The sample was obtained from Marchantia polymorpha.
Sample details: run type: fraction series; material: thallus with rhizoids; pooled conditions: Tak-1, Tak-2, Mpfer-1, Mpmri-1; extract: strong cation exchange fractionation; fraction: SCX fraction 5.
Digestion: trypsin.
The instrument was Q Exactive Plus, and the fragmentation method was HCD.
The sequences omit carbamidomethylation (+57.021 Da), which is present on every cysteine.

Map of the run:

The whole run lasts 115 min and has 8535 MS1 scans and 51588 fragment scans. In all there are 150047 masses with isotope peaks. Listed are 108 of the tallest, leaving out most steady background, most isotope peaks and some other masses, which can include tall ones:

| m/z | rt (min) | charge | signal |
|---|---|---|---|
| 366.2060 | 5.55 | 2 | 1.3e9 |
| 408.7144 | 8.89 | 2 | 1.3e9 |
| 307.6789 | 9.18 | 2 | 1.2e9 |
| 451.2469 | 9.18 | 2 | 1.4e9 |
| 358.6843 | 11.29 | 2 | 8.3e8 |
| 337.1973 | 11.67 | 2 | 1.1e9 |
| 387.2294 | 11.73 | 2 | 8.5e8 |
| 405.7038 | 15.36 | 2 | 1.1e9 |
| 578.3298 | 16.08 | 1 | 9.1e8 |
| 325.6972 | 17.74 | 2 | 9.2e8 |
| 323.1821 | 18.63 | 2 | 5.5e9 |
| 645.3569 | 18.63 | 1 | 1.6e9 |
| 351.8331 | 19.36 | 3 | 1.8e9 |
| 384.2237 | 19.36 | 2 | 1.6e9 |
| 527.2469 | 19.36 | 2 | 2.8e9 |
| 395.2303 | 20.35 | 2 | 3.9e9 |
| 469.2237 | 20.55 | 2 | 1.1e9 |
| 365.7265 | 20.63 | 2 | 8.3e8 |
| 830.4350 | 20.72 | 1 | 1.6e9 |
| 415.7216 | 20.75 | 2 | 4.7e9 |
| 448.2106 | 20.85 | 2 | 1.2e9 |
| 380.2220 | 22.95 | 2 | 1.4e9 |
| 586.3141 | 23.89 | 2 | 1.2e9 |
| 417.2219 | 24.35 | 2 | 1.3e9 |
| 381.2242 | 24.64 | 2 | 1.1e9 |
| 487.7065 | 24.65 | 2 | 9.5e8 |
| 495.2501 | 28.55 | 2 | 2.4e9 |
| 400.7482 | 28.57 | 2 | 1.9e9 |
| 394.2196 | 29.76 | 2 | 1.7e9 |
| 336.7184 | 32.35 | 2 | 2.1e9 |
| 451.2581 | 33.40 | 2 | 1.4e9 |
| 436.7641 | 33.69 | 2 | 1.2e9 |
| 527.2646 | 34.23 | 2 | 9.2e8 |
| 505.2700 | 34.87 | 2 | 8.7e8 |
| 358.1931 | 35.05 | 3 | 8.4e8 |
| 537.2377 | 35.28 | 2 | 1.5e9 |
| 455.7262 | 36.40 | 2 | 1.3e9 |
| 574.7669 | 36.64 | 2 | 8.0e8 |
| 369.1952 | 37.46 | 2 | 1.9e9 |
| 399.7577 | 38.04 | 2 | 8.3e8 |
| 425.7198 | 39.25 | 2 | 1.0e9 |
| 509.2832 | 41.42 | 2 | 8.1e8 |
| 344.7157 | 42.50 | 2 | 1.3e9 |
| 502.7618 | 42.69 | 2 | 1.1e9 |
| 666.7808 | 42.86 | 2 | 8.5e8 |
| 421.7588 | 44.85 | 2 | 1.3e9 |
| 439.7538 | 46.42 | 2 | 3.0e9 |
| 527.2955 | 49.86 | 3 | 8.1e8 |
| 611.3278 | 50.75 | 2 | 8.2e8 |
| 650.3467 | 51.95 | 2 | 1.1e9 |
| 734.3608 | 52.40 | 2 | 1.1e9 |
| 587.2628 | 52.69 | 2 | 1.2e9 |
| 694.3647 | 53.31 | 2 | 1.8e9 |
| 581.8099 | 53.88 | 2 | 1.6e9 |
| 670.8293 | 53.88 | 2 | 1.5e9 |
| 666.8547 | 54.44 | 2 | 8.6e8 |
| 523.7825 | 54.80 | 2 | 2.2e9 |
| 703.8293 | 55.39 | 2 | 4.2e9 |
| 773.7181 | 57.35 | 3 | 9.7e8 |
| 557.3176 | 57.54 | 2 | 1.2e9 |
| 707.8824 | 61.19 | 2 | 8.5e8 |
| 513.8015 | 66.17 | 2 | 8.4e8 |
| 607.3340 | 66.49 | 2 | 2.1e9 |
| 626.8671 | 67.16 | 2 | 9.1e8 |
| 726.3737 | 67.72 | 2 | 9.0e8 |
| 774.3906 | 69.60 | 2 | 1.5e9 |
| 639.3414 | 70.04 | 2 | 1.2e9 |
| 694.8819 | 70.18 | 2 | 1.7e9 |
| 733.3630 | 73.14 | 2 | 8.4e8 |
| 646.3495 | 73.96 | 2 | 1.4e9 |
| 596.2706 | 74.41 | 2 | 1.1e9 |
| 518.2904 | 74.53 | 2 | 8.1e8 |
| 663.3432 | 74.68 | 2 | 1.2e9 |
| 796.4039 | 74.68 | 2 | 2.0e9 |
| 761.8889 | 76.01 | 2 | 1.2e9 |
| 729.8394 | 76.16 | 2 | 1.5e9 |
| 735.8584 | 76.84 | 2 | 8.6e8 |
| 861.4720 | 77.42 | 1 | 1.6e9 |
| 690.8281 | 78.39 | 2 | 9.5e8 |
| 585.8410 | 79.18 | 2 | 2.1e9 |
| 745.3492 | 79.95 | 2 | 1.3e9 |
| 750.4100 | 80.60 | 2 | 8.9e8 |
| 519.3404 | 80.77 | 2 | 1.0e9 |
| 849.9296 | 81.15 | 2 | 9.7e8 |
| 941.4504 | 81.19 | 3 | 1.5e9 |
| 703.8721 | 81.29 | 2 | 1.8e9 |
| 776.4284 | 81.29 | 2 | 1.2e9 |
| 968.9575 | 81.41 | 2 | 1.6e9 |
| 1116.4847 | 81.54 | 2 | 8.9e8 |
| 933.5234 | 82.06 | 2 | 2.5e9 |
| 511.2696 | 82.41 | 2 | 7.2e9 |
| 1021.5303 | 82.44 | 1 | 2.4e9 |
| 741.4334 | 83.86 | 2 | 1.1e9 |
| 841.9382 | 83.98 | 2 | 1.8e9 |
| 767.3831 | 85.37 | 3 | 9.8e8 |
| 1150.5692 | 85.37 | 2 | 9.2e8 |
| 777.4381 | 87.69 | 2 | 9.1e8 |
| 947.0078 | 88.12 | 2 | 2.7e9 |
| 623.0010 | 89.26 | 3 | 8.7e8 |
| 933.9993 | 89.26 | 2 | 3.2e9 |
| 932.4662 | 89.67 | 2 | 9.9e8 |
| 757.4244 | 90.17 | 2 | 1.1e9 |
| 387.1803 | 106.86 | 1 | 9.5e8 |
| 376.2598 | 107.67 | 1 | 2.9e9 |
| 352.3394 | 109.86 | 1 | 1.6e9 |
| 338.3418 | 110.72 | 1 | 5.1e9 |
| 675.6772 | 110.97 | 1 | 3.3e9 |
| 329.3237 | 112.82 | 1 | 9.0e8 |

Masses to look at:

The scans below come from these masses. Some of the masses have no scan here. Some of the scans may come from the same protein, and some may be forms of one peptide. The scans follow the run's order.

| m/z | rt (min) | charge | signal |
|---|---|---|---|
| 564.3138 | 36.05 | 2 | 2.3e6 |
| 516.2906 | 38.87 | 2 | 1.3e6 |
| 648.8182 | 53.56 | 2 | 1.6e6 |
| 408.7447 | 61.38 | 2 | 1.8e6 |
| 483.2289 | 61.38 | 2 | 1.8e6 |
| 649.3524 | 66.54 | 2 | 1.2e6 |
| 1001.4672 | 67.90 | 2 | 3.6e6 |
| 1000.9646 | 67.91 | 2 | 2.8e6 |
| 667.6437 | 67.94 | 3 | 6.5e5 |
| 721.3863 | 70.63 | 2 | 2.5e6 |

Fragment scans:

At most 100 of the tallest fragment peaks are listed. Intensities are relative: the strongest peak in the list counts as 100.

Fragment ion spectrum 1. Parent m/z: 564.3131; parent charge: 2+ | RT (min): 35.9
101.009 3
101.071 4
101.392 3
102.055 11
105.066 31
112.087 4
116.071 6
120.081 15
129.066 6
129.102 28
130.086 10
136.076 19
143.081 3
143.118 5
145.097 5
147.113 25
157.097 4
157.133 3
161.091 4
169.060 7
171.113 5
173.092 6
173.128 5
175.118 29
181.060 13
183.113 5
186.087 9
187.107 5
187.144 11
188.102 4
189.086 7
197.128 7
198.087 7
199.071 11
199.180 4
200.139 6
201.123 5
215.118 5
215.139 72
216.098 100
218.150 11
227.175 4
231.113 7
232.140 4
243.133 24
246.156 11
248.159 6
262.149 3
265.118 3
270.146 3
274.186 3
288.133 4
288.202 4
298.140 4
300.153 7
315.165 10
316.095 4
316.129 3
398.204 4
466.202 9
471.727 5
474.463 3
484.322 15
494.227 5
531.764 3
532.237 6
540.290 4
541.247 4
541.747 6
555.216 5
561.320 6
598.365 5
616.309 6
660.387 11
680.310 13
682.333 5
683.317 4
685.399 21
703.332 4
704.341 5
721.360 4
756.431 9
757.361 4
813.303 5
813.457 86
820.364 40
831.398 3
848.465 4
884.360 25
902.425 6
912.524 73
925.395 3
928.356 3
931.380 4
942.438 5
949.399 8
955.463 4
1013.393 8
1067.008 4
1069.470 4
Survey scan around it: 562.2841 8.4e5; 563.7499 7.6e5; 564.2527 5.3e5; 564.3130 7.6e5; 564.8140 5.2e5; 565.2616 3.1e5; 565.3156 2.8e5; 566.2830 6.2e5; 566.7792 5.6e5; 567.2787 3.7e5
Labelled peaks:
- 175.118: y1 +R
- 288.202: y2 +I
- 484.322: y4 +PV
- 598.365: y5 +N
- 685.399: y6 +S
- 756.431: y7 +A
- 813.457: y8 +G
- 912.524: y9 +V
- 216.098: b2 +SQ
- 315.165: b3 +V
- 198.087: b2-H2O
- 199.071: b2-NH3
- 298.140: b3-NH3
- 188.102: a2
- 398.204: int. SNPV
- 101.071: Imm-Q
- 112.087: Imm-R-NH3
First choice: SQVGASNPVIR
Conf.: 99%
From: Mediator of RNA polymerase II transcription subunit 16 (AXG93_1587s1050, A0A176WPW7)
Probably mixed in: LEGM[+15.9949]WM[+15.9949]EAK (2+, m/z 563.75): y1 147.113, y2 218.150, b2 243.133, b3 300.153, y4 494.227, y5 680.310, y7 884.360

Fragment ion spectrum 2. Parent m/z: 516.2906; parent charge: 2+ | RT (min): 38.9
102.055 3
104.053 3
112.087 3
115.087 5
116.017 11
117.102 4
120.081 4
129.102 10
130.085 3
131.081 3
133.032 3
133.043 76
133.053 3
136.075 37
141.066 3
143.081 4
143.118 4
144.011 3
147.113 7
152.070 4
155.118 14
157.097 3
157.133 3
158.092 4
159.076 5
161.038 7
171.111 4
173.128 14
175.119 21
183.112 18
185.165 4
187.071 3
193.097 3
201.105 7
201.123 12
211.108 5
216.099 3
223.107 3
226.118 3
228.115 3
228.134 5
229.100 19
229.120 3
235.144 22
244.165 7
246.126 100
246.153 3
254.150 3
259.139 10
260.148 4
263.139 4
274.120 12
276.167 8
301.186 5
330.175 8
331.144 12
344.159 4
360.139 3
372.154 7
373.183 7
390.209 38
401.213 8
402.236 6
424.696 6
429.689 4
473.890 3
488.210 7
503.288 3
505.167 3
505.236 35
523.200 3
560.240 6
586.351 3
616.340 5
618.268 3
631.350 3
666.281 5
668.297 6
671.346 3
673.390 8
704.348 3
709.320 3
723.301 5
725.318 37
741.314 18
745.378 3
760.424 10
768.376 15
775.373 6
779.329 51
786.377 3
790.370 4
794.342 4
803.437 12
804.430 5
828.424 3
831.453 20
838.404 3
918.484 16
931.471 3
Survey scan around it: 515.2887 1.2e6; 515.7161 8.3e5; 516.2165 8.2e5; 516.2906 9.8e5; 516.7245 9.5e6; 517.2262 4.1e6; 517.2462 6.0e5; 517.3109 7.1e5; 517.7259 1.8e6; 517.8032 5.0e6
Labelled peaks:
- 147.113: y1 +K
- 244.165: y2 +P
- 301.186: y3 +G
- 402.236: y4 +T
- 586.351: y6 +AI
- 673.390: y7 +S
- 760.424: y8 +S
- 831.453: y9 +A
- 918.484: y10 +S
- 201.123: b2 +LS
- 129.102: y1-H2O
- 130.085: y1-NH3
- 183.112: b2-H2O
- 254.150: b3-H2O
- 173.128: a2
First choice: LSASSAITGPK
Conf.: 90%
From: Uncharacterized protein (AXG93_2396s1110, A0A176VD87)

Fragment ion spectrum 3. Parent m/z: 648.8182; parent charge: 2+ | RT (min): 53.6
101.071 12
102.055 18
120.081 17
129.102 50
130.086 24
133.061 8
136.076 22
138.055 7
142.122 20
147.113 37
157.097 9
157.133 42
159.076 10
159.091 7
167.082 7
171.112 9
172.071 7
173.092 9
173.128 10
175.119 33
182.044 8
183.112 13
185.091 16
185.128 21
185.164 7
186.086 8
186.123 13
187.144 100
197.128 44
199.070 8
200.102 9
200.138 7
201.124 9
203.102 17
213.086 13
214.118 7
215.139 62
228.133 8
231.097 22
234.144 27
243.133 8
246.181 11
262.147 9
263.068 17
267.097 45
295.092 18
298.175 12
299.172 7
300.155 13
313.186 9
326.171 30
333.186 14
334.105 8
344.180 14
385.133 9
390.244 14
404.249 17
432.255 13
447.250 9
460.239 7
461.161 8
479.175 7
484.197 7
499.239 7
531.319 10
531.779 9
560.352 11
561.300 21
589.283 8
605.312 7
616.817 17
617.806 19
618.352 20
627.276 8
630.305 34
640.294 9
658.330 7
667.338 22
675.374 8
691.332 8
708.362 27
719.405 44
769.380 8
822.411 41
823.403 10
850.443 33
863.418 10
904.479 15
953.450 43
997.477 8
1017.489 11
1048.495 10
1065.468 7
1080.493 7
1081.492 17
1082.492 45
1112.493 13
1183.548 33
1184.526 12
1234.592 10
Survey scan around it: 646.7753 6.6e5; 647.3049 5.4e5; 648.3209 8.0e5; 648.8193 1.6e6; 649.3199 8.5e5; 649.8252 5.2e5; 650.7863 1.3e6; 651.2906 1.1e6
Labelled peaks:
- 175.119: y1 +R
- 262.147: y2 +S
- 333.186: y3 +A
- 432.255: y4 +V
- 531.319: y5 +V
- 618.352: y6 +S
- 719.405: y7 +T
- 850.443: y8 +M
- 997.477: y9 +M[+15.9949]
- 499.239: y9²⁺
- 1112.493: y10 +D
- 1183.548: y11 +A
- 185.128: b2 +LA
- 300.155: b3 +D
- 1017.489: b10-H2O
- 157.133: a2
- 616.817: p-CH4SO²⁺
- 640.294: p-NH3²⁺
First choice: LADM[+15.9949]MTSVVASR
Conf.: 95%
Runners-up: LADMM[+15.9949]TSVVASR (5%)
From: Acyl-CoA dehydrogenase (AXG93_960s1360, A0A176VF98)
Probably mixed in: ITEMNFNNVSK (2+, m/z 648.82): y1 147.113, b2 215.139, y2 234.144, b3 344.180, y5 561.300, y6 708.362, y7 822.411, y8 953.450, y9 1082.492

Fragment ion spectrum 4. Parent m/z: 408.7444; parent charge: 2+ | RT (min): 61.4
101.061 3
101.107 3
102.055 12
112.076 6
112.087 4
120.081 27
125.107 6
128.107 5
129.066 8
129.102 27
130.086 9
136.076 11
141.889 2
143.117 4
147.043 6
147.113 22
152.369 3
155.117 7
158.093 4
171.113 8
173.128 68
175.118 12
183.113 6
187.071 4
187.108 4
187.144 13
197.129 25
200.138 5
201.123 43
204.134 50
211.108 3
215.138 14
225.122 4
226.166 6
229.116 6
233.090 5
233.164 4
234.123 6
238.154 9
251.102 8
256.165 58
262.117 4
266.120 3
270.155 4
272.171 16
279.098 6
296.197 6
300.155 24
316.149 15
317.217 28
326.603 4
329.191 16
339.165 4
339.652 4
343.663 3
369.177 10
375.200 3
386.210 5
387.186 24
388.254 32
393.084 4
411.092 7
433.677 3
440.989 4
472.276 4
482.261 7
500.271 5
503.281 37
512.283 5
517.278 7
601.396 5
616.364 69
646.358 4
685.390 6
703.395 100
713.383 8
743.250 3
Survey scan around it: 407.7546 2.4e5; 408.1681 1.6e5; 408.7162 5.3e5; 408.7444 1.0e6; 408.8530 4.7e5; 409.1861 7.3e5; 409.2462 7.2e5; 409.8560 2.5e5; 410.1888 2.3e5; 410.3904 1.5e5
Labelled peaks:
- 147.113: y1 +K
- 204.134: y2 +G
- 317.217: y3 +L
- 388.254: y4 +A
- 503.281: y5 +D
- 616.364: y6 +L
- 703.395: y7 +S
- 201.123: b2 +LS
- 500.271: b5 +LDA
- 129.102: y1-H2O
- 130.086: y1-NH3
- 187.108: y2-NH3
- 685.390: y7-H2O
- 183.113: b2-H2O
- 296.197: b3-H2O
- 482.261: b5-H2O
- 173.128: a2
- 472.276: a5
- 143.117: int. LG-CO
- 171.113: int. LG
- 187.071: int. DA
- 229.116: int. LD
- 300.155: int. LDA
- 316.149: int. SLD
- 387.186: int. SLDA
- 101.107: Imm-K
First choice: LSLDALGK
Conf.: 99%
From: Mediator of RNA polymerase II transcription subunit 16 (AXG93_1587s1050, A0A176WPW7)

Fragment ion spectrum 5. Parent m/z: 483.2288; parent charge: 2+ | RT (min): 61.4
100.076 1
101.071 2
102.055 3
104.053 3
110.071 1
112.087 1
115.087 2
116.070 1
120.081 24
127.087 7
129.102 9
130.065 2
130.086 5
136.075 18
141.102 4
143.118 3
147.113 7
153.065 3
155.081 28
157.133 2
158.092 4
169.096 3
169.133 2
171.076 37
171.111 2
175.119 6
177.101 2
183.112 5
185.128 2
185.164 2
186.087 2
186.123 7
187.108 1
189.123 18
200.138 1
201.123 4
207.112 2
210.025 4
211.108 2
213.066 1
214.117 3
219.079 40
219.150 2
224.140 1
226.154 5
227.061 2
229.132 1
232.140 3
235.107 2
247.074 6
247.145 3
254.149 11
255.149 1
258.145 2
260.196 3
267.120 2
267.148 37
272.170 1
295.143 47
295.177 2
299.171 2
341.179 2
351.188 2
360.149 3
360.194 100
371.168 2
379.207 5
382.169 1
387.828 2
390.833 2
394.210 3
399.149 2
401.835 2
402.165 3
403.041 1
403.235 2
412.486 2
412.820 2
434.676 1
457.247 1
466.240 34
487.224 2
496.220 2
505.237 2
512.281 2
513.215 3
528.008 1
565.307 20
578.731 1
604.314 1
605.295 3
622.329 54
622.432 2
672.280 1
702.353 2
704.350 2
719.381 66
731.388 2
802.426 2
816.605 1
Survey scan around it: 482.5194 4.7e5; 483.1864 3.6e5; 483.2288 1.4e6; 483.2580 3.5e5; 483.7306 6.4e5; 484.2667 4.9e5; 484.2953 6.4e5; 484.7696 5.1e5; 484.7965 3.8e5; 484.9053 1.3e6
Labelled peaks:
- 175.119: y1 +R
- 232.140: y2 +G
- 379.207: y3 +F
- 466.240: y4 +S
- 565.307: y5 +V
- 622.329: y6 +G
- 719.381: y7 +P
- 360.194: y7²⁺
- 247.074: b2 +DM
- 158.092: y1-NH3
- 604.314: y6-H2O
- 702.353: y7-NH3
- 351.188: y7-H2O²⁺
- 219.079: a2
- 127.087: int. PG-CO
- 155.081: int. PG
- 169.096: int. VS-H2O
- 187.108: int. VS
- 207.112: int. SF-CO
- 235.107: int. SF
- 254.149: int. PGV
- 341.179: int. PGVS
- 104.053: Imm-M
- 112.087: Imm-R-NH3
- 120.081: Imm-F
First choice: DMPGVSFGR
Conf.: 99%
From: Acyl-CoA dehydrogenase (AXG93_960s1360, A0A176VF98)

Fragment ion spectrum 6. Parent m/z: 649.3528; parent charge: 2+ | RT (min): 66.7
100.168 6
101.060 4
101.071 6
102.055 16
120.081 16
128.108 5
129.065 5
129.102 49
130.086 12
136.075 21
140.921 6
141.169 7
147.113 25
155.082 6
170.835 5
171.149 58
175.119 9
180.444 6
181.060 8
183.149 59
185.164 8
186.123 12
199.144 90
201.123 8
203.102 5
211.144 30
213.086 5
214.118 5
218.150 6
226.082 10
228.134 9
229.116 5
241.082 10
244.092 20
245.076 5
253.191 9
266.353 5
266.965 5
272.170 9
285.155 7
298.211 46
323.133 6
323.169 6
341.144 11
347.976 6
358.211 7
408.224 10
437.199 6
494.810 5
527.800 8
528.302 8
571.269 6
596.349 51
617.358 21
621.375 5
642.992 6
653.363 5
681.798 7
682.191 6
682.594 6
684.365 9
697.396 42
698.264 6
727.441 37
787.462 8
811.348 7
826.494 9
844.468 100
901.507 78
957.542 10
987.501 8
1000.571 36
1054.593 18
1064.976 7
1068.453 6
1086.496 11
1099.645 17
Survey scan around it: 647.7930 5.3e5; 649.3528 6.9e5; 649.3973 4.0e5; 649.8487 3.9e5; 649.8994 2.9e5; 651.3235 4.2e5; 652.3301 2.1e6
Labelled peaks:
- 175.119: y1 +R
- 272.170: y2 +P
- 596.349: y5 +PVQ
- 697.396: y6 +T
- 844.468: y7 +F
- 957.542: y8 +I
- 1054.593: y9 +P
- 527.800: y9²⁺
- 244.092: b2 +EN
- 341.144: b3 +P
- 226.082: b2-H2O
- 323.133: b3-H2O
- 437.199: b4-NH3
- 102.055: a1
- 358.211: int. PIF
- 101.071: Imm-Q
- 120.081: Imm-F
- 528.302: y9²⁺+i
First choice: ENPIFTPVQPR
Conf.: 90%
From: HRDC domain-containing protein (AXG93_4875s1180, A0A176WMV8)
Probably mixed in: VVVVGGGIAGSAIAK (2+, m/z 649.40): y1 147.113, b2 199.144, y2 218.150, b3 298.211, y7 617.358, y9 787.462, y11 901.507, y12 1000.571, y13 1099.645

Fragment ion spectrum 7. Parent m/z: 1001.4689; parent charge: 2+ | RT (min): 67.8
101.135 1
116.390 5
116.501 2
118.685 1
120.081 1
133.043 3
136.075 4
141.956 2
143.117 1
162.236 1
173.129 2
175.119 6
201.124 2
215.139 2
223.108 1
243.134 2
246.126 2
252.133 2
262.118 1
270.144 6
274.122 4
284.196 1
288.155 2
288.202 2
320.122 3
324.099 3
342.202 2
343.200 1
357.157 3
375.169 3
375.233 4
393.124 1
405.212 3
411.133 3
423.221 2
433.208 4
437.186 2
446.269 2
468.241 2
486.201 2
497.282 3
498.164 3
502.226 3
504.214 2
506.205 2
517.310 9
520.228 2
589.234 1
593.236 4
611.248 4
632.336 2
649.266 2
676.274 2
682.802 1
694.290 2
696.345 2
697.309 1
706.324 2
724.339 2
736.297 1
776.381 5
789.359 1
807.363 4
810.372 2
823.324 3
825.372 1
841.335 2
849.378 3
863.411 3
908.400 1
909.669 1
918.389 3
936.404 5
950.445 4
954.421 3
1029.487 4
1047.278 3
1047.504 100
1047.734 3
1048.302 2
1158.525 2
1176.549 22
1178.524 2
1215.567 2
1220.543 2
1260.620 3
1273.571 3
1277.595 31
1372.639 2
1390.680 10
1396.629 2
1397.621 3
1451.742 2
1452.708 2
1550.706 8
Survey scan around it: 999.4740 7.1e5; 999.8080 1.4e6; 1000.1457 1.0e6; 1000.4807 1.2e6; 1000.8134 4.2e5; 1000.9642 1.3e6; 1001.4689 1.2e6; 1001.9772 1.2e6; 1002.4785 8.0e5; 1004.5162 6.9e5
Labelled peaks:
- 175.119: y1 +R
- 288.202: y2 +L
- 375.233: y3 +S
- 446.269: y4 +A
- 517.310: y5 +A
- 632.336: y6 +D
- 776.381: y8 +GS
- 863.411: y9 +S
- 950.445: y10 +S
- 1047.504: y11 +P
- 1176.549: y12 +E
- 1277.595: y13 +T
- 1390.680: y14 +L
- 1550.706: y15 +C
- 201.124: b2 +LS
- 288.155: b3 +S
- 611.248: b5 +YC
- 724.339: b6 +L
- 825.372: b7 +T
- 954.421: b8 +E
- 1029.487: y11-H2O
- 1158.525: y12-H2O
- 270.144: b3-H2O
- 433.208: b4-H2O
- 593.236: b5-H2O
- 706.324: b6-H2O
- 807.363: b7-H2O
- 936.404: b8-H2O
- 173.129: a2
- 215.139: int. LT
- 246.126: int. CL-CO
- 274.122: int. CL
- 324.099: int. YC
- 357.157: int. CLT-H2O
- 375.169: int. CLT
- 393.124: int. SYC-H2O
- 411.133: int. SYC
- 437.186: int. YCL
- 498.164: int. SSYC
- 504.214: int. CLTE
- 133.043: Imm-C(cam)
- 136.075: Imm-Y
First choice: LSSYCLTEPSSGSDAASLR via the M+1 peak
Conf.: 99%
From: Acyl-CoA dehydrogenase (AXG93_960s1360, A0A176VF98)

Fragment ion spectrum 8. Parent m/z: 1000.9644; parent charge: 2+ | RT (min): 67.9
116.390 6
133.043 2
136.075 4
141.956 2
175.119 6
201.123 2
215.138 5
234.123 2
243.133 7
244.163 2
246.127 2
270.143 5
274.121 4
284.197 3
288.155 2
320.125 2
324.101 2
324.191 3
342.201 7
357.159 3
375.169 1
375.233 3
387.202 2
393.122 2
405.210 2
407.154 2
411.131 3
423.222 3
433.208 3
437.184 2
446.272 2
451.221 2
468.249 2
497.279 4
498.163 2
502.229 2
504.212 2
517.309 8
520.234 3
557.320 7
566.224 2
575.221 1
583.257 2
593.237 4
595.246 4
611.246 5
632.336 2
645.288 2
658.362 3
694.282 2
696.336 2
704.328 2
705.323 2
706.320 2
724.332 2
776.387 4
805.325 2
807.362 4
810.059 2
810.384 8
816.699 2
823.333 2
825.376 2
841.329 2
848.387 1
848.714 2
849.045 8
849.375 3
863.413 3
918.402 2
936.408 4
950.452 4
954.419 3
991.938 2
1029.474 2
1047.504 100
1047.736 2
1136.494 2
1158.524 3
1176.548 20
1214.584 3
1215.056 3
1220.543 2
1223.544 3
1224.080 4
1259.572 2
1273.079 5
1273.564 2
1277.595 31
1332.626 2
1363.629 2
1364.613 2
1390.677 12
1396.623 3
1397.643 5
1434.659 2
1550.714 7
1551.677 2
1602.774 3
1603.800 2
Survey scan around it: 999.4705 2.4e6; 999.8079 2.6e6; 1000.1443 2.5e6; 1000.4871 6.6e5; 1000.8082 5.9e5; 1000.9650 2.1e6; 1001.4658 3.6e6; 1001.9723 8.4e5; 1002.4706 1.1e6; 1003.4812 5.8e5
Labelled peaks:
- 175.119: y1 +R
- 375.233: y3 +SL
- 446.272: y4 +A
- 517.309: y5 +A
- 632.336: y6 +D
- 776.387: y8 +GS
- 863.413: y9 +S
- 950.452: y10 +S
- 1047.504: y11 +P
- 1176.548: y12 +E
- 1277.595: y13 +T
- 1390.677: y14 +L
- 1550.714: y15 +C
- 201.123: b2 +LS
- 288.155: b3 +S
- 451.221: b4 +Y
- 611.246: b5 +C
- 724.332: b6 +L
- 825.376: b7 +T
- 954.419: b8 +E
- 1158.524: y12-H2O
- 1259.572: y13-H2O
- 848.387: y16-H2O²⁺
- 270.143: b3-H2O
- 433.208: b4-H2O
- 593.237: b5-H2O
- 706.320: b6-H2O
- 807.362: b7-H2O
- 936.408: b8-H2O
- 423.222: a4
- 583.257: a5
- 696.336: a6
- 215.138: int. LT
- 246.127: int. CL-CO
- 274.121: int. CL
- 324.101: int. YC
- 357.159: int. CLT-H2O
- 375.169: int. CLT
- 393.122: int. SYC-H2O
- 411.131: int. SYC
- 437.184: int. YCL
- 498.163: int. SSYC
- 504.212: int. CLTE
- 133.043: Imm-C(cam)
- 136.075: Imm-Y
First choice: LSSYCLTEPSSGSDAASLR
Conf.: 99%
From: Acyl-CoA dehydrogenase (AXG93_960s1360, A0A176VF98)

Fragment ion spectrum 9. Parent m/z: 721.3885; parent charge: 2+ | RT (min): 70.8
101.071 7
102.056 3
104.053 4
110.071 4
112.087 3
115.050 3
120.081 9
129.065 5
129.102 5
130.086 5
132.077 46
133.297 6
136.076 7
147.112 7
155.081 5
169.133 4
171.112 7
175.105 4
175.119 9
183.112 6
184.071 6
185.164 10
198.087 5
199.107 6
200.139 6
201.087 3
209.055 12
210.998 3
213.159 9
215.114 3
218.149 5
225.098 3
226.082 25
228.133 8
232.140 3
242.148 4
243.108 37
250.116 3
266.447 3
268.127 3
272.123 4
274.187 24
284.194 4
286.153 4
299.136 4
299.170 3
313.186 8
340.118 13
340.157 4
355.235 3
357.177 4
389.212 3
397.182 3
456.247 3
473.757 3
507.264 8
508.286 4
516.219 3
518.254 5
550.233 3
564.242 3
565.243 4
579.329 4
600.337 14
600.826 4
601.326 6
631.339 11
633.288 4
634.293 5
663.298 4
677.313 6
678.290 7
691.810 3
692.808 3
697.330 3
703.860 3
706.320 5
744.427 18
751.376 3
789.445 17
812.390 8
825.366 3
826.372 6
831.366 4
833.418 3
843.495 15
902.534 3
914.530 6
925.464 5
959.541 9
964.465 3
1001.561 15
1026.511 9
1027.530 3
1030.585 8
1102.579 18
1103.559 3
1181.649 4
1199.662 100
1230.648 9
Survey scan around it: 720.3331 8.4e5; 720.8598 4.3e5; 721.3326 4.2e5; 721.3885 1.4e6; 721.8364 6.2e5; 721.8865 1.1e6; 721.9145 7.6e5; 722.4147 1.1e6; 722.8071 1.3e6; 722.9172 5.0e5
Labelled peaks:
- 175.119: y1 +R
- 274.187: y2 +V
- 389.212: y3 +D
- 518.254: y4 +E
- 631.339: y5 +L
- 744.427: y6 +I
- 843.495: y7 +V
- 914.530: y8 +A
- 1001.561: y9 +S
- 1199.662: y11 +PT
- 600.337: y11²⁺
- 243.108: b2 +NQ
- 340.157: b3 +P
- 1181.649: y11-H2O
- 225.098: b2-H2O
- 226.082: b2-NH3
- 215.114: a2
- 357.177: int. PTSA
- 456.247: int. PTSAV
- 101.071: Imm-Q
- 102.056: Imm-E
- 112.087: Imm-R-NH3
First choice: NQPTSAVILEDVR
Conf.: 99%
From: Acyl-CoA dehydrogenase (AXG93_960s1360, A0A176VF98)
Probably mixed in: LVAEAGIGTVASGVAK (2+, m/z 721.91): y1 147.112, b2 213.159, y2 218.149, b3 284.194, y9 789.445, y10 902.534, y12 1030.585

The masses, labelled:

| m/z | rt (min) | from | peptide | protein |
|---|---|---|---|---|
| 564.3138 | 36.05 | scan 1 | SQVGASNPVIR | Mediator of RNA polymerase II transcription subunit 16 (A0A176WPW7) |
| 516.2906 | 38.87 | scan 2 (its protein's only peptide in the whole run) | LSASSAITGPK | Uncharacterized protein (A0A176VD87) (rests on one peptide) |
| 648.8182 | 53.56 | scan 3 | LADM[+15.9949]MTSVVASR (site uncertain) | Acyl-CoA dehydrogenase (A0A176VF98) |
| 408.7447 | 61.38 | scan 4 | LSLDALGK | Mediator of RNA polymerase II transcription subunit 16 (A0A176WPW7) |
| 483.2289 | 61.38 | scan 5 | DMPGVSFGR | Acyl-CoA dehydrogenase (A0A176VF98) |
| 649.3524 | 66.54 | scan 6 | ENPIFTPVQPR | HRDC domain-containing protein (A0A176WMV8) |
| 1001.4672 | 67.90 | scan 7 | LSSYCLTEPSSGSDAASLR via the M+1 peak | Acyl-CoA dehydrogenase (A0A176VF98) |
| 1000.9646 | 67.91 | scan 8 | LSSYCLTEPSSGSDAASLR | Acyl-CoA dehydrogenase (A0A176VF98) |
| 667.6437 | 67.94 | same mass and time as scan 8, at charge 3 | LSSYCLTEPSSGSDAASLR | Acyl-CoA dehydrogenase (A0A176VF98) |
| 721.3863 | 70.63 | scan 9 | NQPTSAVILEDVR | Acyl-CoA dehydrogenase (A0A176VF98) |

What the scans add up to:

- Scans 1 and 4: 2 peptides of Mediator of RNA polymerase II transcription subunit 16 (AXG93_1587s1050, A0A176WPW7). These scans cover residues 666-673 and 978-988 of its 1251 residues.
- Scans 3, 5, 7, 8 and 9: 4 peptides of Acyl-CoA dehydrogenase (AXG93_960s1360, A0A176VF98). These scans cover residues 174-192, 244-252, 261-273 and 340-351 of its 405 residues.